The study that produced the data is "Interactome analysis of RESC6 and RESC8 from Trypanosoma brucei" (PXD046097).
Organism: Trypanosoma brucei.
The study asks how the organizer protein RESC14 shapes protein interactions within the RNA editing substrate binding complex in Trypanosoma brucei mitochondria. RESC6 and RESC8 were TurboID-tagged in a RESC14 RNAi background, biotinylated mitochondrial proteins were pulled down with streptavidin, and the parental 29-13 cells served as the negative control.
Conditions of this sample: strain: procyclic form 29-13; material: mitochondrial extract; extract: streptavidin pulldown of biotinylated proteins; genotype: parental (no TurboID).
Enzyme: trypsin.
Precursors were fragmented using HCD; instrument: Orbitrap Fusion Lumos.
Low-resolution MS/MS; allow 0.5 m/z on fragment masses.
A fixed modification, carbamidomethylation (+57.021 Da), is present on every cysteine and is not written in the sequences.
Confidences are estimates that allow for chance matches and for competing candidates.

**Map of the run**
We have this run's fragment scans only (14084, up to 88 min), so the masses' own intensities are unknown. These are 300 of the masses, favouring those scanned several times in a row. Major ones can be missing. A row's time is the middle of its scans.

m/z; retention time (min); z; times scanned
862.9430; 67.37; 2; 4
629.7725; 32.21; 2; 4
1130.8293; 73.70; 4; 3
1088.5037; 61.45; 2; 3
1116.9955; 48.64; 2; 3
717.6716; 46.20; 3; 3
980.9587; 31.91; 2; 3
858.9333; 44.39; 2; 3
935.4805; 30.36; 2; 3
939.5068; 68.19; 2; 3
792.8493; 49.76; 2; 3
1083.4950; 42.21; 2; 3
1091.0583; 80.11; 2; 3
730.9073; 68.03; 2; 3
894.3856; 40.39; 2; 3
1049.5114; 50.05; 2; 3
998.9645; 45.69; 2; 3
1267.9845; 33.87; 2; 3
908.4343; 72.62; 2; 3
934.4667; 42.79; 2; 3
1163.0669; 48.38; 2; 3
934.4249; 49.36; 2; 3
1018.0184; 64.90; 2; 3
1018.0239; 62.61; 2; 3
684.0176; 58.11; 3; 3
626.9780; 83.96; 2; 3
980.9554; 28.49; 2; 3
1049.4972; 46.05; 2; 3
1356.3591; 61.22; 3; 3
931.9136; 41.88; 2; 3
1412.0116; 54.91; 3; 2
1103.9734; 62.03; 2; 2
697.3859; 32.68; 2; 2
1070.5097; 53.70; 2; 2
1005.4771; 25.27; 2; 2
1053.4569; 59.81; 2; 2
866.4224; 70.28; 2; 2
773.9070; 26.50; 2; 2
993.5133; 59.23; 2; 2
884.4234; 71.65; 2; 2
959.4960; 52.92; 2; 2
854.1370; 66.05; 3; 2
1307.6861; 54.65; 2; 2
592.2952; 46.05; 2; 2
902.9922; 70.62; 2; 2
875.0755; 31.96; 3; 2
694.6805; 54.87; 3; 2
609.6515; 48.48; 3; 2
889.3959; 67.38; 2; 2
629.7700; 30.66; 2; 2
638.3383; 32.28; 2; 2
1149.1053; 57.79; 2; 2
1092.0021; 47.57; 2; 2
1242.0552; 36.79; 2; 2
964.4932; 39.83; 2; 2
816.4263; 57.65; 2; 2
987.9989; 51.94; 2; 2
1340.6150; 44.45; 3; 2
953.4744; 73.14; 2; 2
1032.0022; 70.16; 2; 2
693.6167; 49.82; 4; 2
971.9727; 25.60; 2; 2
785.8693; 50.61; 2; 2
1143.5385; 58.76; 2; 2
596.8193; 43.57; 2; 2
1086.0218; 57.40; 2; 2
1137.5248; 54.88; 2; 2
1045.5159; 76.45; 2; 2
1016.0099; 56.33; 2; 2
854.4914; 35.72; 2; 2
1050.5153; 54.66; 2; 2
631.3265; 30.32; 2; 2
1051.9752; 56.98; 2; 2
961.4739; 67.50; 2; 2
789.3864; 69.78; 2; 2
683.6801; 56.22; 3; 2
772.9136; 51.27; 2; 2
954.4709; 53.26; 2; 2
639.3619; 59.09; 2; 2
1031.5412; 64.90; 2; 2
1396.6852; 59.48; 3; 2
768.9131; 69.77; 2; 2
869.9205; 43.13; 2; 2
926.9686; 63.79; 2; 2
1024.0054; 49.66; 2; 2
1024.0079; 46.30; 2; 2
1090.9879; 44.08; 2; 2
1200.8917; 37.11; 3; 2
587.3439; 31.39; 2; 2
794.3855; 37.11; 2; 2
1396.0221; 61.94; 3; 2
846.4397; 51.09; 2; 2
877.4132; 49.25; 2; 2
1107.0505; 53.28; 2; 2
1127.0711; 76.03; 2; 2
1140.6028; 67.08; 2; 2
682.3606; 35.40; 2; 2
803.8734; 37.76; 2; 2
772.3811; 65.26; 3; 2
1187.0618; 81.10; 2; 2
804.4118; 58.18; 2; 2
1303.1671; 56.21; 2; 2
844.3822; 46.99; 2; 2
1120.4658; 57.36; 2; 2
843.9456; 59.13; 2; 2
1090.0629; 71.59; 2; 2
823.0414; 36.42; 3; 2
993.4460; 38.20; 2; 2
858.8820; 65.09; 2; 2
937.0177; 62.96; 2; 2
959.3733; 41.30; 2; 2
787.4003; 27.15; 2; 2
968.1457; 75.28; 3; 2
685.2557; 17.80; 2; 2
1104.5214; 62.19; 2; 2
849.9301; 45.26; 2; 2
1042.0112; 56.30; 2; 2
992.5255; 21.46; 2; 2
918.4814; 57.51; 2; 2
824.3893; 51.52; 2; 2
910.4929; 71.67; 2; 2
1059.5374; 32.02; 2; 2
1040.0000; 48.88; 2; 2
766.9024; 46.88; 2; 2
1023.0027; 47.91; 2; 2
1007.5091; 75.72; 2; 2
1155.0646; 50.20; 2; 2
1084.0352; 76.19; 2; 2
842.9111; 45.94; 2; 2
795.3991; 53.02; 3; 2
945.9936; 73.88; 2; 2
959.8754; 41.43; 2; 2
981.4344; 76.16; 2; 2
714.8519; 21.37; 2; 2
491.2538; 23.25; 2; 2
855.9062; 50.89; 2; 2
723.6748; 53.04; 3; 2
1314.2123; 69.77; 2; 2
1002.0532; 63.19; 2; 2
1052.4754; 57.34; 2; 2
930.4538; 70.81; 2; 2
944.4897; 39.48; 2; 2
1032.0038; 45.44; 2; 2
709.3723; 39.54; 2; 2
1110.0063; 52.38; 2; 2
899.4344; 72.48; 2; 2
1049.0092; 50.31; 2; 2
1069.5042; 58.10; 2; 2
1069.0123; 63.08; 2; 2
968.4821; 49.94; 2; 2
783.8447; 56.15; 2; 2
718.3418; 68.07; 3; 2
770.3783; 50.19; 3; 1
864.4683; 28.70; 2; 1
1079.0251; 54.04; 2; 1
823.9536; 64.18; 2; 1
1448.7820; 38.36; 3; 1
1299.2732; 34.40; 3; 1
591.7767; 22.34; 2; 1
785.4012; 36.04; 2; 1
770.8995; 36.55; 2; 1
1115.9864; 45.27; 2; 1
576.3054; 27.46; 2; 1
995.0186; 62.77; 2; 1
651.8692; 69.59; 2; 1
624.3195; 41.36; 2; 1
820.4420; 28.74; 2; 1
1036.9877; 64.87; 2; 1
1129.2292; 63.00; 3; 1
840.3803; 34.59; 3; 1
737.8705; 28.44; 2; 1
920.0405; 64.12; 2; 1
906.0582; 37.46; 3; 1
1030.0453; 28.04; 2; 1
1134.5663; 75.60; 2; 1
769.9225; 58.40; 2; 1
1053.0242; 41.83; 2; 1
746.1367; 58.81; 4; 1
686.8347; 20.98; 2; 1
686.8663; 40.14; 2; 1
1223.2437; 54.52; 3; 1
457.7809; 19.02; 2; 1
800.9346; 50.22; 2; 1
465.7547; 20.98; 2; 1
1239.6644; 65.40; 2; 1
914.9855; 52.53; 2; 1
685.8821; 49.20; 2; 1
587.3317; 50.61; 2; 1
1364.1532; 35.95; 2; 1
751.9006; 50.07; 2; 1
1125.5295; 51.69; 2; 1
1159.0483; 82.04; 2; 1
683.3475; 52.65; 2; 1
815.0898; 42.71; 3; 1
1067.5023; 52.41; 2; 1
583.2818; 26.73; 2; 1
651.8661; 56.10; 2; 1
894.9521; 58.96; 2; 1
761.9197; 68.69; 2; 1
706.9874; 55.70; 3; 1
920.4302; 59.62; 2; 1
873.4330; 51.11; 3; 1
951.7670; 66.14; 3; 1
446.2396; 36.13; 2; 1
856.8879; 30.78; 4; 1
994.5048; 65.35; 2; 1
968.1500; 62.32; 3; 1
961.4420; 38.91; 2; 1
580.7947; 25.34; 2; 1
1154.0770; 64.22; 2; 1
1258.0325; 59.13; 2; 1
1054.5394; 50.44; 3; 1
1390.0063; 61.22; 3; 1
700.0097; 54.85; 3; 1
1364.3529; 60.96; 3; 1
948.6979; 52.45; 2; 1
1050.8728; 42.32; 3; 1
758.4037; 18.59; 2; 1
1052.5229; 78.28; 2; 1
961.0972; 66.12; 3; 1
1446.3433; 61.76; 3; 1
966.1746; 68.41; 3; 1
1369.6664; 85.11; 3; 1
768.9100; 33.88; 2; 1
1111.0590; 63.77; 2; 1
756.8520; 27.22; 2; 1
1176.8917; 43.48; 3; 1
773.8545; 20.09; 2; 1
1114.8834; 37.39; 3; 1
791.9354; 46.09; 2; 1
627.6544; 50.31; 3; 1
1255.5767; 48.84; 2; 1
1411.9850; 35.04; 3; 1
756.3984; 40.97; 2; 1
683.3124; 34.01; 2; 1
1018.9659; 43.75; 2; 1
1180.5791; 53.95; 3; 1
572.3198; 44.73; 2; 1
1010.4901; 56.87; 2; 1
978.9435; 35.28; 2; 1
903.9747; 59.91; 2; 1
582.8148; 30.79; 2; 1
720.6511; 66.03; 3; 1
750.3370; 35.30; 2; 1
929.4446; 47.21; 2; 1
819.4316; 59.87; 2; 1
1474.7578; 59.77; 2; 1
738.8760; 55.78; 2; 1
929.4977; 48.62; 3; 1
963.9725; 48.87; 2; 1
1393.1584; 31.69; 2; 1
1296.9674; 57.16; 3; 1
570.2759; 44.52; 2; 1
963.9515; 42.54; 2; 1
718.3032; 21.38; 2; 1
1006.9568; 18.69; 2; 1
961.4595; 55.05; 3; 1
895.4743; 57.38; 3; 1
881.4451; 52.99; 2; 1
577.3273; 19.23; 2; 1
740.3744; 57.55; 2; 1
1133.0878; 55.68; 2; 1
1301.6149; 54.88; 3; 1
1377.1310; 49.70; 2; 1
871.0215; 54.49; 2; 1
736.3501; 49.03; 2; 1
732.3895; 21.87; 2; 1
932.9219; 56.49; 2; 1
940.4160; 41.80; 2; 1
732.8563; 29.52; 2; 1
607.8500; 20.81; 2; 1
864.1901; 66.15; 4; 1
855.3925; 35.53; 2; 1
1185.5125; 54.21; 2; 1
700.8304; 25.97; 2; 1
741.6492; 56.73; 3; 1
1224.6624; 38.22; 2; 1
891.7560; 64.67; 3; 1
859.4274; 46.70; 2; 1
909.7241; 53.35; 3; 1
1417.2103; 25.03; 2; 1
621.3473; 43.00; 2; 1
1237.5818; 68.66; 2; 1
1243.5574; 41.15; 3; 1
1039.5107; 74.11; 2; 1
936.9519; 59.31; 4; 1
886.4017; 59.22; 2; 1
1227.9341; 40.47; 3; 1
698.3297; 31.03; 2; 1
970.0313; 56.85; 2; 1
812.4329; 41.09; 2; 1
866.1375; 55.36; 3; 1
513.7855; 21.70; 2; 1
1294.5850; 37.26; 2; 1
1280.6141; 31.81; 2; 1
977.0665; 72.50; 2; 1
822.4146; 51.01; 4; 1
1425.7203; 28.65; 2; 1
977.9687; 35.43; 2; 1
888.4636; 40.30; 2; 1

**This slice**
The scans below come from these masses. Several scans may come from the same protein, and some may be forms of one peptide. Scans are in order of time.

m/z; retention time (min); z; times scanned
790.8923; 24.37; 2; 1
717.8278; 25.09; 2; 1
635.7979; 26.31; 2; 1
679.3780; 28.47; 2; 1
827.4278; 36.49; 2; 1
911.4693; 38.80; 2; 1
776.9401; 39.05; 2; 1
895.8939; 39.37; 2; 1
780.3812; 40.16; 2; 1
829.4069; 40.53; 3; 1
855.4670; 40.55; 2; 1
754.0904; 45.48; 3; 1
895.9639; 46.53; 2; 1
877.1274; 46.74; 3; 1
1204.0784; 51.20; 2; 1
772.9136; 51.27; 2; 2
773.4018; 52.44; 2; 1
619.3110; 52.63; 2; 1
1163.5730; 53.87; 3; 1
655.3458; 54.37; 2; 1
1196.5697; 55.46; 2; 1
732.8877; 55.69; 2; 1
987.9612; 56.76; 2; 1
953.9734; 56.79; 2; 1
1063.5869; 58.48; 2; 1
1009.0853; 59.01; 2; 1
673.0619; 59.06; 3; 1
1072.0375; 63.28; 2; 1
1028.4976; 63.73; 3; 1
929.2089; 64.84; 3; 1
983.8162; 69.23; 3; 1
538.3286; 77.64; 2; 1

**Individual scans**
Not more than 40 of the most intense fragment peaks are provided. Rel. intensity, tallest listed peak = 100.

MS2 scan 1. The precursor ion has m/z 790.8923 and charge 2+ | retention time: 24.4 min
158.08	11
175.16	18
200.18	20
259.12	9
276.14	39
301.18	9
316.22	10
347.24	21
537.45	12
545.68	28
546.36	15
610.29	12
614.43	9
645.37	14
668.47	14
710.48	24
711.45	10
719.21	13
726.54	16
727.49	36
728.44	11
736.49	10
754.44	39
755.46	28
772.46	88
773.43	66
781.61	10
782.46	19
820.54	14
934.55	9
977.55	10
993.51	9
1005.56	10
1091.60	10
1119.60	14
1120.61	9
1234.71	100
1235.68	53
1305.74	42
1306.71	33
Fragment annotation: [(276.14, "y2"), (347.24, "y3"), (719.21, "y13(2+)"), (610.29, "b6"), (820.54, "b8"), (934.55, "b9"), (1005.56, "b10"), (1119.60, "b11"), (1234.71, "b12"), (1305.74, "b13"), (259.12, "y2-17"), (977.55, "a10"), (1091.60, "a11"), (1120.61, "b11 M+1"), (1235.68, "b12 M+1"), (1306.71, "b13 M+1")]
Likeliest peptide: SGPPDRPLNANDAKE
ID confidence: 99%
Next best: none close
Protein: Dynein light chain (Tb10.70.0090, Q38AT9)

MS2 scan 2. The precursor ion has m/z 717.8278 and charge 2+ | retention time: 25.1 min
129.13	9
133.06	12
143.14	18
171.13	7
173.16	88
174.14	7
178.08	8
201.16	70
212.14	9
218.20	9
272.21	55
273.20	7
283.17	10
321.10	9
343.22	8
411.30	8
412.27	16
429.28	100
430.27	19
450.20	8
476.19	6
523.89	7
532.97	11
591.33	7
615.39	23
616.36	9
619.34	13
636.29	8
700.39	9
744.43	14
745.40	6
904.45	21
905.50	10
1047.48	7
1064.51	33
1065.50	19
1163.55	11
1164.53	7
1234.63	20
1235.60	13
Fragment annotation: [(218.20, "y2"), (429.28, "y4"), (615.39, "y6"), (744.43, "y7"), (904.45, "y8"), (1064.51, "y9"), (532.97, "y9(2+)"), (1163.55, "y10"), (1234.63, "y11"), (201.16, "b2"), (272.21, "b3"), (129.13, "y1-18"), (411.30, "y4-18"), (412.27, "y4-17"), (1047.48, "y9-17"), (523.89, "y9-18(2+)"), (173.16, "a2"), (343.22, "a4"), (430.27, "y4 M+1"), (616.36, "y6 M+1"), (745.40, "y7 M+1"), (905.50, "y8 M+1"), (1065.50, "y9 M+1"), (1164.53, "y10 M+1"), (1235.60, "y11 M+1")]
Likeliest peptide: TVAVCCEGEPNAK
ID confidence: 99%
Next best: none close
Protein: 3-methylcrotonyl-CoA carboxylase, putative (Tb08.10K10.840, Q57YQ4)

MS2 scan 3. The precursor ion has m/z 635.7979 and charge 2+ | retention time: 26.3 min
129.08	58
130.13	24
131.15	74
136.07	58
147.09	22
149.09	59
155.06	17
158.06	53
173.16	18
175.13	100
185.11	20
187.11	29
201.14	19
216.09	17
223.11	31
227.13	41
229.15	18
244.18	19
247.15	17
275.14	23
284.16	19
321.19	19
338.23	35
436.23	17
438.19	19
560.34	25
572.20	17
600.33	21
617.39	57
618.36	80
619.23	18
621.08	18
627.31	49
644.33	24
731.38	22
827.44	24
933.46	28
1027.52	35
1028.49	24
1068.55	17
Fragment annotation: [(175.13, "y1"), (827.44, "y6"), (1027.52, "y8"), (244.18, "b2"), (227.13, "b2-17"), (216.09, "a2"), (1028.49, "y8 M+1")]
Likeliest peptide: ENAENFFFPR
ID confidence: 85%
Next best: none close
Protein: CSD domain-containing protein (Tb07.6C8.200, Q57UC8)

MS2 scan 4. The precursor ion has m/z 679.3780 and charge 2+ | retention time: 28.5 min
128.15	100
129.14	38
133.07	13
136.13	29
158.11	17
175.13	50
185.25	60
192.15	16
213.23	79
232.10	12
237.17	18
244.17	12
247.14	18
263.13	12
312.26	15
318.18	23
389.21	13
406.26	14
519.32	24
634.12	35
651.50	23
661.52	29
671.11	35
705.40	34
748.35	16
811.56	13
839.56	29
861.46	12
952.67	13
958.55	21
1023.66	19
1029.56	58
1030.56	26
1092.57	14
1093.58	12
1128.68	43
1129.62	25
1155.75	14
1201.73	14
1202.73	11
Fragment annotation: [(175.13, "y1"), (406.26, "y3"), (519.32, "y4"), (705.40, "y6"), (861.46, "y7"), (213.23, "b2"), (312.26, "b3"), (839.56, "b8"), (952.67, "b9"), (1023.66, "b10"), (158.11, "y1-17"), (318.18, "y2-17"), (389.21, "y3-17"), (958.55, "y8-17"), (1029.56, "y9-17"), (185.25, "a2"), (811.56, "a8"), (1030.56, "y9-17 M+1")]
Likeliest peptide: VLVANRGEIACR
ID confidence: 99%
Next best: none close
Protein: 3-methylcrotonyl-CoA carboxylase, putative (Tb08.10K10.840, Q57YQ4)

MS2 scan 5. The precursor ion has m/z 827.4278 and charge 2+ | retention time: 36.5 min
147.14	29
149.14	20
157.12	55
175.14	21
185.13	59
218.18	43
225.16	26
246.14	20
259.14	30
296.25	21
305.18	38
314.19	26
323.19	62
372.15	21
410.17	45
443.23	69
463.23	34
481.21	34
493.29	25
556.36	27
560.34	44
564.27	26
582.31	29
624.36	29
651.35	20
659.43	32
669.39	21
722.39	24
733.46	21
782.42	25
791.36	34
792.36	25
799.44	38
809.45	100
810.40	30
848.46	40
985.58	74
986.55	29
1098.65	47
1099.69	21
Fragment annotation: [(147.14, "y1"), (218.18, "y2"), (733.46, "y7"), (848.46, "y8"), (985.58, "y9"), (493.29, "y9(2+)"), (1098.65, "y10"), (185.13, "b2"), (314.19, "b3"), (443.23, "b4"), (556.36, "b5"), (669.39, "b6"), (582.31, "b10(2+)"), (296.25, "b3-18"), (651.35, "b6-18"), (157.12, "a2"), (986.55, "y9 M+1"), (1099.69, "y10 M+1")]
Likeliest peptide: ALEEIIHDQNSSVAK
ID confidence: 99%
Next best: none close
Protein: Uncharacterized protein (Tb10.6k15.0400, Q389Y7)

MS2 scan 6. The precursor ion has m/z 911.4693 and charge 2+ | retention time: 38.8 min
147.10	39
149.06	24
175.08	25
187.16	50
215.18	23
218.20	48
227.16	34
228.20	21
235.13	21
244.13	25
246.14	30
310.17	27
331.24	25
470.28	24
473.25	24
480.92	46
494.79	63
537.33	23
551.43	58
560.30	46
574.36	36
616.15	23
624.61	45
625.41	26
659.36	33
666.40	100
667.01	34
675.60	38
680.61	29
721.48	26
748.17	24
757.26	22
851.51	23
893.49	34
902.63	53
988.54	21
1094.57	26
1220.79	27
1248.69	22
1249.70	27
Fragment annotation: [(147.10, "y1"), (310.17, "y2"), (473.25, "y3"), (574.36, "y4"), (721.48, "y5"), (244.13, "b2"), (470.28, "b4"), (666.40, "b6"), (851.51, "b8"), (988.54, "b9"), (494.79, "b9(2+)"), (551.43, "b10(2+)"), (1248.69, "b11"), (675.60, "b12(2+)"), (227.16, "b2-17"), (902.63, "precursor-18(2+)")]
Likeliest peptide: SRPEPVQGHLFTYYK
ID confidence: 99%
Next best: none close
Protein: Paraflagellar rod component (Tb10.6k15.0140, Q389W3)

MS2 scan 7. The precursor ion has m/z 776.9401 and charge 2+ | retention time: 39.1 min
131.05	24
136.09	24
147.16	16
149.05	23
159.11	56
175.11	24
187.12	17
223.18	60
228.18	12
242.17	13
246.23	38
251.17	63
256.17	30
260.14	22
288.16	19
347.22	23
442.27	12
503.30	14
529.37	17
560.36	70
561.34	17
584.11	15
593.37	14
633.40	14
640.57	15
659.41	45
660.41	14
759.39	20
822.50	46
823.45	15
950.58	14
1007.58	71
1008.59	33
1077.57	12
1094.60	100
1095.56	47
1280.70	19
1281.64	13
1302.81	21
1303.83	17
Fragment annotation: [(147.16, "y1"), (246.23, "y2"), (529.37, "y5"), (1302.81, "y12"), (251.17, "b2"), (593.37, "b5"), (228.18, "y2-18"), (347.22, "b3-18"), (1007.58, "b9-17"), (223.18, "a2"), (1008.59, "b9-17 M+1"), (1303.83, "y12 M+1")]
Likeliest peptide: HLNIDTSKDGLLVK
ID confidence: 90%
Next best: none close
Protein: Mevalonate kinase (Tb04.1D20.470, Q57Y11)

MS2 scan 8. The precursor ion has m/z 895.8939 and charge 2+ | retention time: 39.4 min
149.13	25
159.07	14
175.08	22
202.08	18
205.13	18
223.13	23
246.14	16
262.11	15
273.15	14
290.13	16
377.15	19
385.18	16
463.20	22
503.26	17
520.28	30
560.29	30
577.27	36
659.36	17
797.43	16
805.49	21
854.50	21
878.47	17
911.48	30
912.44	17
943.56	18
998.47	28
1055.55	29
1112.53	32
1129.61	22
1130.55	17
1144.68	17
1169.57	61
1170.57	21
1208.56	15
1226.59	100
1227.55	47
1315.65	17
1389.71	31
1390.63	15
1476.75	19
Fragment annotation: [(175.08, "y1"), (246.14, "y2"), (560.29, "y5"), (943.56, "y8"), (1129.61, "y9"), (1315.65, "y11"), (290.13, "b2"), (377.15, "b3"), (463.20, "y8-18(2+)"), (1112.53, "y9-17"), (262.11, "a2"), (159.07, "imm W"), (1130.55, "y9 M+1")]
Likeliest peptide: CESVSVWHMN[+0.9840]ANEAR
ID confidence: 80%
Next best: CESVSVWHMNANEAR at M+1, 5%
A deamidated peptide is hard to tell from a heavier isotope of the unmodified one.
Protein: Glycerol-3-phosphate dehydrogenase [NAD(+)], glycosomal (GPD, P90593)

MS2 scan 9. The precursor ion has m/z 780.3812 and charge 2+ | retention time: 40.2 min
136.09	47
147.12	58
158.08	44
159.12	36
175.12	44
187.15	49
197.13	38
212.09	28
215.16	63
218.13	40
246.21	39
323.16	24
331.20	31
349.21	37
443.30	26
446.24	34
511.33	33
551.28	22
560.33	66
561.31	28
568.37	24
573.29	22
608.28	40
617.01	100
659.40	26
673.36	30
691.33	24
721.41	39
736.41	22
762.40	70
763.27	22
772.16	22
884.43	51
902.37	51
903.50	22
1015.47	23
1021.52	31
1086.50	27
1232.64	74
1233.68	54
Fragment annotation: [(147.12, "y1"), (218.13, "y2"), (331.20, "y3"), (446.24, "y4"), (561.31, "y5"), (721.41, "y6"), (884.43, "y7"), (1021.52, "y8"), (568.37, "y9(2+)"), (1232.64, "y10"), (617.01, "y10(2+)"), (673.36, "y11(2+)"), (215.16, "b2"), (197.13, "b2-18"), (659.40, "b6-17"), (187.15, "a2"), (1086.50, "a9"), (511.33, "y8(2+) or a5"), (772.16, "precursor-17(2+)"), (136.09, "imm Y"), (1233.68, "y10 M+1")]
Likeliest peptide: LTIPNHYCDDLAK
ID confidence: 99%
Next best: none close
Protein: Uncharacterized protein (10C8.185, Q587H4)

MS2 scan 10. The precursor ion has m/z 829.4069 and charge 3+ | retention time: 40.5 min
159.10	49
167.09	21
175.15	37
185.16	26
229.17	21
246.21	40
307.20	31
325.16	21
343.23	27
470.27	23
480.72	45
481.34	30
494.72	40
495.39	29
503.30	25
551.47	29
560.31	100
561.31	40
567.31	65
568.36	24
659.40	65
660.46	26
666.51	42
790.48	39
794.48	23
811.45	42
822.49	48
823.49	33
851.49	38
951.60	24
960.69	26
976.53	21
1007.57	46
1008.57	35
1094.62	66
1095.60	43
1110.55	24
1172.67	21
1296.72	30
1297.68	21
Fragment annotation: [(307.20, "y2"), (794.48, "b7"), (851.49, "b8"), (494.72, "b9(2+)"), (551.47, "b10(2+)"), (470.27, "y3 or b4"), (567.31, "y4 or b5"), (666.51, "b6 or b12-18(2+)")]
Likeliest peptide: SRPEPVQGHLFTYYKDPYCK at M+1
ID confidence: 99%
Next best: none close
Protein: Paraflagellar rod component (Tb10.6k15.0140, Q389W3)

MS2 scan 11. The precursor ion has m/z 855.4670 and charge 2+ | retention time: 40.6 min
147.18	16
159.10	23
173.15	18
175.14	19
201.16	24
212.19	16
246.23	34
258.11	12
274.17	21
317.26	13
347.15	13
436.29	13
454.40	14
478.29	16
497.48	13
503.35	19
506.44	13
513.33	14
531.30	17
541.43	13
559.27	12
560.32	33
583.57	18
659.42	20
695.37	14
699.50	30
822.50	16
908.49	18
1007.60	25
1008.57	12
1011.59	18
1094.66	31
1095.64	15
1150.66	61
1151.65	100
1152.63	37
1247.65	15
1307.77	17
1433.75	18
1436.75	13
Fragment annotation: [(147.18, "y1"), (246.23, "y2"), (317.26, "y3"), (503.35, "y4"), (699.50, "y6"), (201.16, "b2"), (1011.59, "b9"), (506.44, "b9(2+)"), (173.15, "a2"), (159.10, "imm W")]
Likeliest peptide: SLIETSHKDPVWAVK
ID confidence: 99%
Next best: none close
Protein: Dynein, putative (Tb11.01.5910, Q382A7)

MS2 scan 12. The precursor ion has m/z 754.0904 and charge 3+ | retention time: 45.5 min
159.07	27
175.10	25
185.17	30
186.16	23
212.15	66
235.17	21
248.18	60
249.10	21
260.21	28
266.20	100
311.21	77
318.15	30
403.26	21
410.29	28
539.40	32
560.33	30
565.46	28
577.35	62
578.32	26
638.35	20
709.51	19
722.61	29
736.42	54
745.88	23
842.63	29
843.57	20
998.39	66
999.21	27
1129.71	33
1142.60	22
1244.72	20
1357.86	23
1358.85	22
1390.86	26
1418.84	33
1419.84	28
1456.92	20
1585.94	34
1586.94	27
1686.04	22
Fragment annotation: [(260.21, "y2"), (212.15, "y3(2+)"), (577.35, "y5"), (1129.71, "y10"), (565.46, "y10(2+)"), (1244.72, "y11"), (1357.86, "y12"), (1456.92, "y13"), (1585.94, "y14"), (998.39, "y18(2+)"), (266.20, "b2"), (842.63, "b15(2+)"), (560.33, "y5-17"), (248.18, "b2-18"), (578.32, "y5 M+1"), (1358.85, "y12 M+1"), (1586.94, "y14 M+1")]
Likeliest peptide: HKPNVVEVIDERPAVPGYIK
ID confidence: 90%
Next best: none close
Protein: Mevalonate kinase (Tb04.1D20.470, Q57Y11)

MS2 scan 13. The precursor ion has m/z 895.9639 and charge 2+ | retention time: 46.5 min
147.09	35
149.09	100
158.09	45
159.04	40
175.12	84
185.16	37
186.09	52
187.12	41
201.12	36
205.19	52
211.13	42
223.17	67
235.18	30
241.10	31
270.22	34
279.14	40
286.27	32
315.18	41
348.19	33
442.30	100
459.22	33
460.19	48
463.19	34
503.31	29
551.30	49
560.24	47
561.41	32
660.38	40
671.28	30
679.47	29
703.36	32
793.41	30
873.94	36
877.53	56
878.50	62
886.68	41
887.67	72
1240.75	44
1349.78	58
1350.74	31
Fragment annotation: [(175.12, "y1"), (551.30, "y4"), (793.41, "y6"), (1349.78, "y11"), (442.30, "b4"), (1240.75, "b11"), (211.13, "b2-17"), (886.68, "precursor-18(2+)"), (1350.74, "y11 M+1")]
Likeliest peptide: ARVDNNNTLLEFTQR
ID confidence: 90%
Next best: none close
Protein: Isocitrate dehydrogenase [NADP] (Tb11.03.0230, Q387G0)

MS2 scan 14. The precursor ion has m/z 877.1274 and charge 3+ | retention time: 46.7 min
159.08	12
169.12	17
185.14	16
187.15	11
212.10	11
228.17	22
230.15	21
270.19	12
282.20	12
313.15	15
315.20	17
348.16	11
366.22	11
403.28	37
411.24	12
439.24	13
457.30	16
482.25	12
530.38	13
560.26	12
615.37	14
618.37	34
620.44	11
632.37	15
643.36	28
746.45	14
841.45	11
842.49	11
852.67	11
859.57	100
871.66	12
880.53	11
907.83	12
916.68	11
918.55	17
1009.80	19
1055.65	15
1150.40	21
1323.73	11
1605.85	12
Fragment annotation: [(618.37, "y6"), (746.45, "y7"), (918.55, "y9"), (1055.65, "y10"), (620.44, "y12(2+)"), (852.67, "y16(2+)"), (916.68, "y17(2+)"), (1009.80, "y19(2+)"), (1150.40, "y22(2+)"), (230.15, "b2"), (187.15, "y2-17"), (315.20, "y3-18"), (403.28, "y4-17"), (212.10, "b2-18"), (313.15, "b3-18"), (411.24, "b4-17"), (482.25, "b5-17")]
Likeliest peptide: QTTPALSVQVSDYALHTAKPTSEGK
ID confidence: 90%
Next best: none close
Protein: Dynein, putative (Tb11.01.5910, Q382A7)

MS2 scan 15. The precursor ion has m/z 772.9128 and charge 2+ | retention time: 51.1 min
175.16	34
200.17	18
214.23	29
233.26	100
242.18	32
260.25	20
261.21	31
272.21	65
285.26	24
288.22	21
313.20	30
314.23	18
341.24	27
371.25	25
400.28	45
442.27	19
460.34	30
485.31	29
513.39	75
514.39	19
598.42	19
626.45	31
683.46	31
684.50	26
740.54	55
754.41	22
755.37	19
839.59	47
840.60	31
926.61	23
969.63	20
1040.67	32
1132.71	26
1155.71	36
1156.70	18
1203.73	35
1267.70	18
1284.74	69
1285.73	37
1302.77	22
Fragment annotation: [(175.16, "y1"), (272.21, "y2"), (400.28, "y3"), (513.39, "y4"), (626.45, "y5"), (740.54, "y6"), (839.59, "y7"), (926.61, "y8"), (1040.67, "y9"), (1155.71, "y10"), (1284.74, "y11"), (261.21, "b2"), (1267.70, "y11-17"), (233.26, "a2"), (514.39, "y4 M+1"), (840.60, "y7 M+1"), (1156.70, "y10 M+1"), (1285.73, "y11 M+1")]
Likeliest peptide: FIEDNSVNLLQPR
ID confidence: 99%
Next best: none close
Protein: 3-methylcrotonyl-CoA carboxylase, putative (Tb08.10K10.840, Q57YQ4)

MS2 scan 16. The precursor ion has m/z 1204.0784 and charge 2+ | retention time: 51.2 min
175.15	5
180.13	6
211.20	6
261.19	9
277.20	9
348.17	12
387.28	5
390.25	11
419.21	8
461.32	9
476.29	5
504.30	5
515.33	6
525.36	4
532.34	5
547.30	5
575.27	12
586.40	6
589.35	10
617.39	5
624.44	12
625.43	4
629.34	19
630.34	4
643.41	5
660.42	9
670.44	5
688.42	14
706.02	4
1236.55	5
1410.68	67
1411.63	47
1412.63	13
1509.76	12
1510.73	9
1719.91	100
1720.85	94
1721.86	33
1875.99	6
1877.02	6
Fragment annotation: [(175.15, "y1"), (387.28, "y3"), (629.34, "y5"), (1410.68, "y12"), (706.02, "y12(2+)"), (1509.76, "y13"), (1719.91, "y15"), (1875.99, "y17"), (261.19, "b2"), (390.25, "b3"), (461.32, "b4"), (532.34, "b5"), (589.35, "b6"), (688.42, "b7"), (515.33, "b5-17"), (670.44, "b7-18"), (504.30, "a5"), (660.42, "a7"), (630.34, "y5 M+1"), (1411.63, "y12 M+1"), (1510.73, "y13 M+1"), (1720.85, "y15 M+1"), (1877.02, "y17 M+1")]
Likeliest peptide: IM[+15.9949]EAAGVPIVPGYYGEDQNPDR
ID confidence: 99%
Next best: none close
Protein: 3-methylcrotonyl-CoA carboxylase, putative (Tb08.10K10.840, Q57YQ4)

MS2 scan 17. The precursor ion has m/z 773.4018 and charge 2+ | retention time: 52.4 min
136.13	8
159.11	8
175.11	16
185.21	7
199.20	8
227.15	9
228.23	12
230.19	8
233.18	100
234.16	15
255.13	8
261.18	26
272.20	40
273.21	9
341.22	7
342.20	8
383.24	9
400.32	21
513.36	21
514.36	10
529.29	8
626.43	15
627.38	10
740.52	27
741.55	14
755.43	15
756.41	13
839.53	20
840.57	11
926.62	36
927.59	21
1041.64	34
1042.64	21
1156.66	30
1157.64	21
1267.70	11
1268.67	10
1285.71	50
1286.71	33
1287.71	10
Compared with scan 15, the neutral mass is about 0.98 Da heavier. Recurring here: that scan's y1, y2, y3, y4, y5, y6, y7 and y8.
Fragment annotation: [(175.11, "y1"), (272.20, "y2"), (400.32, "y3"), (513.36, "y4"), (626.43, "y5"), (740.52, "y6"), (839.53, "y7"), (926.62, "y8"), (1041.64, "y9"), (1156.66, "y10"), (1285.71, "y11"), (261.18, "b2"), (255.13, "y2-17"), (383.24, "y3-17"), (1267.70, "y11-18"), (233.18, "a2"), (741.55, "y6 M+1"), (840.57, "y7 M+1"), (927.59, "y8 M+1"), (1042.64, "y9 M+1"), (1157.64, "y10 M+1"), (1286.71, "y11 M+1")]
Likeliest peptide: FIEDN[+0.9840]SVNLLQPR
ID confidence: 70%
Next best: FIEDNSVN[+0.9840]LLQPR, 25%
The site of the modification is ambiguous.
Protein: 3-methylcrotonyl-CoA carboxylase, putative (Tb08.10K10.840, Q57YQ4)

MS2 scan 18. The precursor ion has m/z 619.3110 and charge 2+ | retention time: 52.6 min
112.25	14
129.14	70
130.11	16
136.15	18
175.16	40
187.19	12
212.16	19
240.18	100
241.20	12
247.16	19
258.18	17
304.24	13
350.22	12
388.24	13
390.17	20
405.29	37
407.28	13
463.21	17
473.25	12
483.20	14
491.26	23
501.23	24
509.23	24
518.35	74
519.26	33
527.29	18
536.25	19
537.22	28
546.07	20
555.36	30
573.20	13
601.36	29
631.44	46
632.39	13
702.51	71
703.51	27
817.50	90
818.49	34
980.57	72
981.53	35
Fragment annotation: [(175.16, "y1"), (304.24, "y2"), (405.29, "y3"), (518.35, "y4"), (631.44, "y5"), (702.51, "y6"), (817.50, "y7"), (980.57, "y8"), (130.11, "b1"), (258.18, "b2"), (536.25, "b4"), (388.24, "y3-17"), (501.23, "y4-17"), (240.18, "b2-18"), (136.15, "imm Y"), (519.26, "y4 M+1"), (632.39, "y5 M+1"), (703.51, "y6 M+1"), (818.49, "y7 M+1"), (981.53, "y8 M+1")]
Likeliest peptide: [+42.0106]-SQYDAILTER
ID confidence: 99%
Next best: none close
Protein: adenine phosphoribosyltransferase (Tb07.43M14.200, Q57V31)

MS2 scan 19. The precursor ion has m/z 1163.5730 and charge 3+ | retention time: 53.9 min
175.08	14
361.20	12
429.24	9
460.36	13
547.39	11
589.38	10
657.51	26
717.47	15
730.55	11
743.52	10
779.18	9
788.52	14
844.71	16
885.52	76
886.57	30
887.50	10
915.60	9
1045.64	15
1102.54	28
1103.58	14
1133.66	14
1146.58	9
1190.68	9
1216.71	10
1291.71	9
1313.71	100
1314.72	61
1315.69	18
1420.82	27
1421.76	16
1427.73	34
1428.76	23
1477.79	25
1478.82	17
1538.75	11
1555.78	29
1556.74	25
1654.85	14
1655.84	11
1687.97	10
Fragment annotation: [(361.20, "y2"), (460.36, "y3"), (589.38, "y4"), (717.47, "y6"), (788.52, "y7"), (885.52, "y8"), (1045.64, "y9"), (1102.54, "y10"), (1216.71, "y11"), (1313.71, "y12"), (657.51, "y12(2+)"), (1427.73, "y13"), (1555.78, "y14"), (1654.85, "y15"), (547.39, "b5"), (743.52, "b7"), (915.60, "b9"), (1133.66, "b11"), (1190.68, "b12"), (1291.71, "b13"), (1420.82, "b14"), (1477.79, "b15"), (1687.97, "b17"), (844.71, "b17(2+)"), (1538.75, "y14-17"), (779.18, "b16-18(2+)"), (175.08, "y1 or a2"), (886.57, "y8 M+1"), (1103.58, "y10 M+1"), (1314.72, "y12 M+1"), (1421.76, "b14 M+1"), (1428.76, "y13 M+1"), (1478.82, "b15 M+1"), (1556.74, "y14 M+1"), (1655.84, "y15 M+1")]
Likeliest peptide: TTTSRPVTASMGTEGPLFVQNPNGCPAGAEVWR
ID confidence: 99%
Next best: none close
Protein: Uncharacterized protein (10C8.185, Q587H4)

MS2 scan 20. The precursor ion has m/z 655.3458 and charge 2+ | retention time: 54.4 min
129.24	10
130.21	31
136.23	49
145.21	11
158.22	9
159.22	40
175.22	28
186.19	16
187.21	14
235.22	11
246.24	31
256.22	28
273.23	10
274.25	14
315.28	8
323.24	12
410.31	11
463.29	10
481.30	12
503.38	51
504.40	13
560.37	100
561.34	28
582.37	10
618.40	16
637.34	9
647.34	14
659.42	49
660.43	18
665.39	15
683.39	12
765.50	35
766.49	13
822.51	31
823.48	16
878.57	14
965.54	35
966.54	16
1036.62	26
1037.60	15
Fragment annotation: [(503.38, "y5"), (618.40, "y6"), (765.50, "y7"), (878.57, "y8"), (965.54, "y9"), (1036.62, "y10"), (274.25, "b3"), (158.22, "y1-17"), (256.22, "b3-18"), (246.24, "a3"), (175.22, "y1 or b2"), (504.40, "y5 M+1"), (766.49, "y7 M+1"), (966.54, "y9 M+1"), (1037.60, "y10 M+1")]
Likeliest peptide: SSVASLFDGVATR
ID confidence: 99%
Next best: none close
Protein: Uncharacterized protein (Tb05.45E22.450, Q57Z34)

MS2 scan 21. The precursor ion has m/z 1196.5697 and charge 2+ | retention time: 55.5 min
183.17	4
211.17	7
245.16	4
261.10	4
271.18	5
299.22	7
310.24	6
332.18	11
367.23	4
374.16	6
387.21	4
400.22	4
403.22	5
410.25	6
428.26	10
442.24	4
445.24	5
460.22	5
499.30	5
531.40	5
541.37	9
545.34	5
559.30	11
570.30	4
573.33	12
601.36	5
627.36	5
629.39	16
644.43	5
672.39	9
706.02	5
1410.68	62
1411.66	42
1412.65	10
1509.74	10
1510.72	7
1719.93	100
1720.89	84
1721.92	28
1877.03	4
Fragment annotation: [(387.21, "y3"), (629.39, "y5"), (1410.68, "y12"), (706.02, "y12(2+)"), (1509.74, "y13"), (1719.93, "y15"), (245.16, "b2"), (374.16, "b3"), (445.24, "b4"), (573.33, "b6"), (672.39, "b7"), (428.26, "b4-17"), (499.30, "b5-17"), (545.34, "a6"), (644.43, "a7"), (1411.66, "y12 M+1"), (1510.72, "y13 M+1"), (1720.89, "y15 M+1")]
Likeliest peptide: IMEAAGVPIVPGYYGEDQNPDR at M+1
ID confidence: 75%
Next best: none close
Protein: 3-methylcrotonyl-CoA carboxylase, putative (Tb08.10K10.840, Q57YQ4), if the peptide is right

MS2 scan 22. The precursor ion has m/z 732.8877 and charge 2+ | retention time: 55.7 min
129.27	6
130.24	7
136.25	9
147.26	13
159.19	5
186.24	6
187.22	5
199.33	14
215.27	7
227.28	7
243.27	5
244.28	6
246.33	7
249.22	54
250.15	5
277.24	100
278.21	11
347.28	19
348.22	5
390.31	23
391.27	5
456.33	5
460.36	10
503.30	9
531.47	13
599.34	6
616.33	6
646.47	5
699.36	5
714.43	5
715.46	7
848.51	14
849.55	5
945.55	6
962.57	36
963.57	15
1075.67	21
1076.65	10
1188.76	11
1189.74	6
Fragment annotation: [(147.26, "y1"), (246.33, "y2"), (347.28, "y3"), (460.36, "y4"), (531.47, "y5"), (646.47, "y6"), (848.51, "y8"), (962.57, "y9"), (1075.67, "y10"), (1188.76, "y11"), (277.24, "b2"), (390.31, "b3"), (503.30, "b4"), (129.27, "y1-18"), (130.24, "y1-17"), (945.55, "y9-17"), (599.34, "b5-18"), (714.43, "b6-18"), (249.22, "a2"), (391.27, "b3 M+1"), (849.55, "y8 M+1"), (963.57, "y9 M+1"), (1076.65, "y10 M+1"), (1189.74, "y11 M+1")]
Likeliest peptide: FELLNDSDALTVK
ID confidence: 99%
Next best: none close
Protein: C2 domain-containing protein (Tb07.28B13.500, Q57WH0)

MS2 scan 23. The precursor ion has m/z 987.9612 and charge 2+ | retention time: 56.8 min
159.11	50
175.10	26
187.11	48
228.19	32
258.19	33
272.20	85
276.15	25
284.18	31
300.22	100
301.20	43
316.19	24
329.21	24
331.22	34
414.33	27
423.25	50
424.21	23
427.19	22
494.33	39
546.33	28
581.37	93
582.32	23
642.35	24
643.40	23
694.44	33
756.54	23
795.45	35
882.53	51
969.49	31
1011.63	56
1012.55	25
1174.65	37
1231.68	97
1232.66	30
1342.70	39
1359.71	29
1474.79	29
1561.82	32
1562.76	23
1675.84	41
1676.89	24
Fragment annotation: [(276.15, "y2"), (423.25, "y3"), (494.33, "y4"), (581.37, "y5"), (694.44, "y6"), (795.45, "y7"), (882.53, "y8"), (1011.63, "y9"), (1174.65, "y10"), (1231.68, "y11"), (1359.71, "y12"), (1474.79, "y13"), (1561.82, "y14"), (1675.84, "y15"), (300.22, "b2"), (414.33, "b3"), (258.19, "y2-18"), (1342.70, "y12-17"), (272.20, "a2"), (159.11, "imm W"), (582.32, "y5 M+1"), (1012.55, "y9 M+1"), (1232.66, "y11 M+1"), (1562.76, "y14 M+1"), (1676.89, "y15 M+1")]
Likeliest peptide: LWNSDQGYESTLSAFEK
ID confidence: 99%
Next best: none close
Protein: 9,11-endoperoxide prostaglandin H2 reductase (Q9GV41)

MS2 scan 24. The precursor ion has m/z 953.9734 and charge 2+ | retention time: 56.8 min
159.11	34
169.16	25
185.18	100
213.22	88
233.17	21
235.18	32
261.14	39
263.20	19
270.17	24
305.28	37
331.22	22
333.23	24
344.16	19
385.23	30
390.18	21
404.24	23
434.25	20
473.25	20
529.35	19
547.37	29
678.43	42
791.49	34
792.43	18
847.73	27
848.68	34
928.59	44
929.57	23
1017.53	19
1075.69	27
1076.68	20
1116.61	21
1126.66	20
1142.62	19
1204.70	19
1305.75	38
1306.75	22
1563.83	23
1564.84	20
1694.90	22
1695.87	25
Fragment annotation: [(305.28, "y3"), (434.25, "y4"), (547.37, "y5"), (678.43, "y6"), (791.49, "y7"), (928.59, "y8"), (1075.69, "y9"), (1204.70, "y10"), (1305.75, "y11"), (1563.83, "y13"), (1694.90, "y14"), (213.22, "b2"), (344.16, "b3"), (473.25, "b4"), (1116.61, "b9"), (185.18, "a2"), (529.35, "y5-18 or y9-18(2+)"), (792.43, "y7 M+1"), (929.57, "y8 M+1"), (1076.68, "y9 M+1"), (1306.75, "y11 M+1"), (1564.84, "y13 M+1"), (1695.87, "y14 M+1")]
Likeliest peptide: IVMEETEFHLMLESAK
ID confidence: 99%
Next best: none close
Protein: 3-methylcrotonyl-CoA carboxylase, putative (Tb08.10K10.840, Q57YQ4)

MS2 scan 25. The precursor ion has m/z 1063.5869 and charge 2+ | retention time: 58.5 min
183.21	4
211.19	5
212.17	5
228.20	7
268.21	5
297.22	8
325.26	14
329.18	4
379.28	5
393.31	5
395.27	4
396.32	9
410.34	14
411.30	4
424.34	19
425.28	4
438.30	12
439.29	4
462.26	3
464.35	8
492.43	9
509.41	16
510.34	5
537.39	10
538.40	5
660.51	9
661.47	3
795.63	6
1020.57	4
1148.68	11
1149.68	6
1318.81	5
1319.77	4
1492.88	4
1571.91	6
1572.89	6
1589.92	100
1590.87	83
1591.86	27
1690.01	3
Fragment annotation: [(462.26, "y4"), (660.51, "y6"), (1020.57, "y10"), (1148.68, "y12"), (1318.81, "y14"), (1492.88, "y16"), (1589.92, "y17"), (795.63, "y17(2+)"), (228.20, "b3"), (325.26, "b4"), (438.30, "b5"), (537.39, "b6"), (1571.91, "y17-18"), (211.19, "b3-17"), (297.22, "a4"), (410.34, "a5"), (509.41, "a6"), (439.29, "b5 M+1"), (538.40, "b6 M+1"), (661.47, "y6 M+1"), (1149.68, "y12 M+1"), (1319.77, "y14 M+1"), (1590.87, "y17 M+1")]
Likeliest peptide: LGGPLVPSSGIGASASDVVSLSR
ID confidence: 90%
Next best: none close
Protein: Mevalonate kinase (Tb04.1D20.470, Q57Y11)

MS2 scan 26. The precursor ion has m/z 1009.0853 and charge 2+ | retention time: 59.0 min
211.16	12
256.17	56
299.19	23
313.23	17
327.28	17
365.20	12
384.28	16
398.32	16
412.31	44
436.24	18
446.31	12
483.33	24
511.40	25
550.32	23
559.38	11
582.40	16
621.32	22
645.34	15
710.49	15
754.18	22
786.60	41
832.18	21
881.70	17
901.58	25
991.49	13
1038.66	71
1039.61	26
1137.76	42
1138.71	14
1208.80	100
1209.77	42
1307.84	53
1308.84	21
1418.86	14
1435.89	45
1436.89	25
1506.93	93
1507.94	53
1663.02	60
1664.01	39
Fragment annotation: [(446.31, "y4"), (559.38, "y5"), (786.60, "y7"), (901.58, "y8"), (1038.66, "y9"), (1137.76, "y10"), (1208.80, "y11"), (1307.84, "y12"), (1435.89, "y13"), (1506.93, "y14"), (754.18, "y14(2+)"), (1663.02, "y16"), (832.18, "y16(2+)"), (881.70, "y17(2+)"), (256.17, "b3"), (412.31, "b5"), (511.40, "b6"), (582.40, "b7"), (710.49, "b8"), (1418.86, "y13-17"), (327.28, "a4"), (384.28, "a5"), (483.33, "a6"), (1039.61, "y9 M+1"), (1138.71, "y10 M+1"), (1209.77, "y11 M+1"), (1308.84, "y12 M+1"), (1436.89, "y13 M+1"), (1507.94, "y14 M+1"), (1664.01, "y16 M+1")]
Likeliest peptide: AALVGVAQVAVHDQVLSALR
ID confidence: 99%
Next best: none close
Protein: Mitochondrial carrier protein, putative (Tb10.389.0690, Q388W2)

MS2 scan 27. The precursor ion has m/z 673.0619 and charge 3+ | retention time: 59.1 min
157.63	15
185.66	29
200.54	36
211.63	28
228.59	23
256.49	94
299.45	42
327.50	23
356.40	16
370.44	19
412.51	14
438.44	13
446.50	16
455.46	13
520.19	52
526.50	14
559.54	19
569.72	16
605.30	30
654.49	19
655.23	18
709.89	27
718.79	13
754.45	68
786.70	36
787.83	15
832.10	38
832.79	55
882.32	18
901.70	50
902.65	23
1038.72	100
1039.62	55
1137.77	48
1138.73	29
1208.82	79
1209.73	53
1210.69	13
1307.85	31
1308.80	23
The same neutral mass as scan 26, at another charge and at about the same time. Shared peaks include scan 26's y4, y5, y8, y9, y10, y11, y12 and y16(2+).
Fragment annotation: [(446.50, "y4"), (559.54, "y5"), (901.70, "y8"), (1038.72, "y9"), (520.19, "y9(2+)"), (1137.77, "y10"), (569.72, "y10(2+)"), (1208.82, "y11"), (605.30, "y11(2+)"), (1307.85, "y12"), (654.49, "y12(2+)"), (718.79, "y13(2+)"), (832.10, "y16(2+)"), (412.51, "b5"), (256.49, "b6(2+) or b3"), (786.70, "y7 or b16(2+)"), (902.65, "y8 M+1"), (1039.62, "y9 M+1"), (1138.73, "y10 M+1"), (1209.73, "y11 M+1"), (1308.80, "y12 M+1")]
Likeliest peptide: AALVGVAQVAVHDQVLSALR
ID confidence: 99%
Next best: none close
Protein: Mitochondrial carrier protein, putative (Tb10.389.0690, Q388W2)

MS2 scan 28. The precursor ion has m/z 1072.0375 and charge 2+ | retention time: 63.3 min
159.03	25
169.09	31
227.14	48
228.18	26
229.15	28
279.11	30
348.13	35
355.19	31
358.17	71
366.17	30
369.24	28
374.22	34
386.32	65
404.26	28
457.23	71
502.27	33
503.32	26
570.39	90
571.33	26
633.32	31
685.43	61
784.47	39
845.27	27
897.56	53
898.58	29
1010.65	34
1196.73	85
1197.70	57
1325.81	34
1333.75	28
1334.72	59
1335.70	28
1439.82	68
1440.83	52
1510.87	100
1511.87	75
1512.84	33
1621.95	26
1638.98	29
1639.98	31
Fragment annotation: [(386.32, "y3"), (457.23, "y4"), (570.39, "y5"), (685.43, "y6"), (784.47, "y7"), (897.56, "y8"), (1010.65, "y9"), (1196.73, "y11"), (1325.81, "y12"), (1439.82, "y13"), (1510.87, "y14"), (1638.98, "y15"), (229.15, "b2"), (358.17, "b3"), (633.32, "b5"), (369.24, "y3-17"), (1621.95, "y15-17"), (571.33, "y5 M+1"), (898.58, "y8 M+1"), (1197.70, "y11 M+1"), (1440.83, "y13 M+1"), (1511.87, "y14 M+1"), (1639.98, "y15 M+1")]
Likeliest peptide: MPEFQANEGEILVDIAPNR
ID confidence: 99%
Next best: none close
Protein: Dynein, putative (Tb11.01.5910, Q382A7)

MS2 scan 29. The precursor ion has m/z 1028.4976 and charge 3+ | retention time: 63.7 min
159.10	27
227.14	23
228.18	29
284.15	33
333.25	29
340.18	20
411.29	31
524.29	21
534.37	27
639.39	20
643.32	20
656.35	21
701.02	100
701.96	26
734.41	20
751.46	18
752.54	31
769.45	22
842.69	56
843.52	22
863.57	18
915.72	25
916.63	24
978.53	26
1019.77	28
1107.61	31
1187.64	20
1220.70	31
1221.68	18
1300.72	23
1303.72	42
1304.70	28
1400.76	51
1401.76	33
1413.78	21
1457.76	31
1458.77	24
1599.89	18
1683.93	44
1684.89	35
Fragment annotation: [(534.37, "y6"), (734.41, "y8"), (863.57, "y9"), (978.53, "y10"), (1107.61, "y11"), (1303.72, "y13"), (701.02, "y14(2+)"), (1457.76, "y15"), (1683.93, "y17"), (656.35, "b6"), (769.45, "b7"), (340.18, "b3-17"), (411.29, "b4-17"), (524.29, "b5-17"), (639.39, "b6-17"), (751.46, "b7-18"), (842.69, "y17(2+) or b15(2+)"), (1400.76, "y14 or b12"), (1304.70, "y13 M+1"), (1458.77, "y15 M+1"), (1684.89, "y17 M+1")]
Likeliest peptide: QNNAIDIYGTYFPEGPPVEDESLGTASAK
ID confidence: 90%
Next best: none close
Protein: Dynein, putative (Tb11.01.5910, Q382A7)

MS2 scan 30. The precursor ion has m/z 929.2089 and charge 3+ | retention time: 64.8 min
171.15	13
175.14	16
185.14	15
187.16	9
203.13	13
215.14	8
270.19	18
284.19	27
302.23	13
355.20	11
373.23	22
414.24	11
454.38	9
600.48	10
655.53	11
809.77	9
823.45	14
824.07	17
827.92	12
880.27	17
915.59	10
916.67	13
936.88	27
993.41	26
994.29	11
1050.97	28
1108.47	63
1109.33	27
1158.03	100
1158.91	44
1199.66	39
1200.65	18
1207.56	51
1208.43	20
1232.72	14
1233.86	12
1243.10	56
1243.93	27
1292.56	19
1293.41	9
Fragment annotation: [(175.14, "y1"), (823.45, "y15(2+)"), (880.27, "y16(2+)"), (936.88, "y17(2+)"), (993.41, "y18(2+)"), (1050.97, "y19(2+)"), (1108.47, "y20(2+)"), (1158.03, "y21(2+)"), (1207.56, "y22(2+)"), (1243.10, "y23(2+)"), (1292.56, "y24(2+)"), (203.13, "b2"), (302.23, "b3"), (373.23, "b4"), (187.16, "b4(2+)"), (185.14, "b2-18"), (284.19, "b3-18"), (355.20, "b4-18"), (454.38, "b5-18"), (1199.66, "a12")]
Likeliest peptide: TTVAVVDDIILSSHRPVVIQSPLAVR
ID confidence: 90%
Next best: none close
Protein: EF-hand domain-containing protein (Tb04.2L9.1260, Q581Q7)

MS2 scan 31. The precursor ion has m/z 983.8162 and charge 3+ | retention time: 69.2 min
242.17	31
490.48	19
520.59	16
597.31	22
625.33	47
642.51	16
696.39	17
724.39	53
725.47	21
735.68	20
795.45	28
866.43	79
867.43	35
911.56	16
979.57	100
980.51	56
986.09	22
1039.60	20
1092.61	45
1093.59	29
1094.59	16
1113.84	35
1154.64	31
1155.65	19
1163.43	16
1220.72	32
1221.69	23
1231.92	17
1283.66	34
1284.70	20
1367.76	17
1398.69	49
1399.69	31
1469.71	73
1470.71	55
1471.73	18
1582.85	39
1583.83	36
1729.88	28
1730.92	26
Fragment annotation: [(1039.60, "y8"), (520.59, "y8(2+)"), (1154.64, "y9"), (1283.66, "y10"), (642.51, "y10(2+)"), (1398.69, "y11"), (1469.71, "y12"), (735.68, "y12(2+)"), (1582.85, "y13"), (1729.88, "y14"), (986.09, "y16(2+)"), (1113.84, "y19(2+)"), (1231.92, "y21(2+)"), (625.33, "b6"), (724.39, "b7"), (795.45, "b8"), (866.43, "b9"), (979.57, "b10"), (490.48, "b10(2+)"), (1092.61, "b11"), (1220.72, "b12"), (1367.76, "b13"), (597.31, "a6"), (696.39, "a7"), (1163.43, "y20(2+) or b21-18(2+)"), (725.47, "b7 M+1"), (867.43, "b9 M+1"), (980.51, "b10 M+1"), (1093.59, "b11 M+1"), (1155.65, "y9 M+1"), (1221.69, "b12 M+1"), (1284.70, "y10 M+1"), (1399.69, "y11 M+1"), (1470.71, "y12 M+1"), (1583.83, "y13 M+1"), (1730.92, "y14 M+1")]
Likeliest peptide: AAESEHVAAILQFLADEDEFRTETEK
ID confidence: 99%
Next best: none close
Protein: Paraflagellar rod component (Tb10.6k15.0140, Q389W3)

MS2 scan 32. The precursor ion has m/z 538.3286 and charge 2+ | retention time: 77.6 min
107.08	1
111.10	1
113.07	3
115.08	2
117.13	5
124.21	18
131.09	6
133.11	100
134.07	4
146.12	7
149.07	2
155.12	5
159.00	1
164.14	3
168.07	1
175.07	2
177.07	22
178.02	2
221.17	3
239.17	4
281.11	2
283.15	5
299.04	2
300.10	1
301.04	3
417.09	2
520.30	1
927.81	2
Fragment annotation: no ion series assigned
Likeliest peptide: not identified

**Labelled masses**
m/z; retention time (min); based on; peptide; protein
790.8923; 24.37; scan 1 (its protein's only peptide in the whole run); SGPPDRPLNANDAKE; Dynein light chain (Q38AT9) (rests on one peptide)
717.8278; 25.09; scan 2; TVAVCCEGEPNAK; Tb08.10K10.840
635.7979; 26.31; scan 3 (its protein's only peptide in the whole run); ENAENFFFPR; Tb07.6C8.200 (rests on one peptide)
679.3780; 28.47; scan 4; VLVANRGEIACR; Tb08.10K10.840
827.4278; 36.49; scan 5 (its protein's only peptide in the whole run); ALEEIIHDQNSSVAK; Uncharacterized protein (Q389Y7) (rests on one peptide)
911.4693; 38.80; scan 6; SRPEPVQGHLFTYYK; Paraflagellar rod component (Q389W3)
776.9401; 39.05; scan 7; HLNIDTSKDGLLVK; Tb04.1D20.470
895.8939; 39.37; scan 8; CESVSVWHMN[+0.9840]ANEAR (uncertain); GPD
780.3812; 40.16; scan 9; LTIPNHYCDDLAK; 10C8.185
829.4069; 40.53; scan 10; SRPEPVQGHLFTYYKDPYCK at M+1; Paraflagellar rod component (Q389W3)
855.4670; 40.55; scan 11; SLIETSHKDPVWAVK; Dynein, putative (Q382A7)
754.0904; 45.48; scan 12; HKPNVVEVIDERPAVPGYIK; Tb04.1D20.470
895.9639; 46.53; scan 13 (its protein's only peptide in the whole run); ARVDNNNTLLEFTQR; Isocitrate dehydrogenase [NADP] (Q387G0) (rests on one peptide)
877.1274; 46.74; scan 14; QTTPALSVQVSDYALHTAKPTSEGK; Dynein, putative (Q382A7)
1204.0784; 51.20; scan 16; IM[+15.9949]EAAGVPIVPGYYGEDQNPDR; Tb08.10K10.840
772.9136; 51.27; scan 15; FIEDNSVNLLQPR; Tb08.10K10.840
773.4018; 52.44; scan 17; FIEDN[+0.9840]SVNLLQPR (site uncertain); Tb08.10K10.840
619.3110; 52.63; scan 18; [+42.0106]-SQYDAILTER; Tb07.43M14.200
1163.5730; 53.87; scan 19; TTTSRPVTASMGTEGPLFVQNPNGCPAGAEVWR; 10C8.185
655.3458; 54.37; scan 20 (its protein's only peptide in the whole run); SSVASLFDGVATR; Tb05.45E22.450 (rests on one peptide)
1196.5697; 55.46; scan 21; IMEAAGVPIVPGYYGEDQNPDR at M+1 (uncertain); Tb08.10K10.840, if the peptide is right
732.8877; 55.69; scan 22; FELLNDSDALTVK; Tb07.28B13.500
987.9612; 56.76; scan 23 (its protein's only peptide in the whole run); LWNSDQGYESTLSAFEK; 9,11-endoperoxide prostaglandin H2 reductase (Q9GV41) (rests on one peptide)
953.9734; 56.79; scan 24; IVMEETEFHLMLESAK; Tb08.10K10.840
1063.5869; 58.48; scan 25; LGGPLVPSSGIGASASDVVSLSR; Tb04.1D20.470
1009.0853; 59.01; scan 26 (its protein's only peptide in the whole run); AALVGVAQVAVHDQVLSALR; Mitochondrial carrier protein, putative (Q388W2) (rests on one peptide)
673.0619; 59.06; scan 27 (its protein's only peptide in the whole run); AALVGVAQVAVHDQVLSALR; Mitochondrial carrier protein, putative (Q388W2) (rests on one peptide)
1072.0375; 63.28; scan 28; MPEFQANEGEILVDIAPNR; Dynein, putative (Q382A7)
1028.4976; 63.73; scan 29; QNNAIDIYGTYFPEGPPVEDESLGTASAK; Dynein, putative (Q382A7)
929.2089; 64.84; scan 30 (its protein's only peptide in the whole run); TTVAVVDDIILSSHRPVVIQSPLAVR; EF-hand domain-containing protein (Q581Q7) (rests on one peptide)
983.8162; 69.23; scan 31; AAESEHVAAILQFLADEDEFRTETEK; Paraflagellar rod component (Q389W3)
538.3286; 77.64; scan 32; unassigned; -

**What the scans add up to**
- Scans 2, 4, 15, 16, 17 and 24: 5 peptides of 3-methylcrotonyl-CoA carboxylase, putative (Tb08.10K10.840, Q57YQ4). These scans cover residues 15-26, 38-50, 132-153, 180-195 and 461-473 of its 678 residues. Scan 21 may belong here too.
- Scans 6, 10 and 31: 3 peptides of Paraflagellar rod component (Tb10.6k15.0140, Q389W3). These scans cover residues 4-23 and 274-299 of its 331 residues.
- Scans 7, 12 and 25: 3 peptides of Mevalonate kinase (Tb04.1D20.470, Q57Y11). These scans cover residues 51-70 and 86-122 of its 329 residues.
- Scans 9 and 19: 2 peptides of Uncharacterized protein (10C8.185, Q587H4). These scans cover residues 38-83 of its 125 residues.
- Scans 11, 14, 28 and 29: 4 peptides of Dynein, putative (Tb11.01.5910, Q382A7). These scans cover residues 18-36, 125-153, 258-272 and 453-477 of its 602 residues.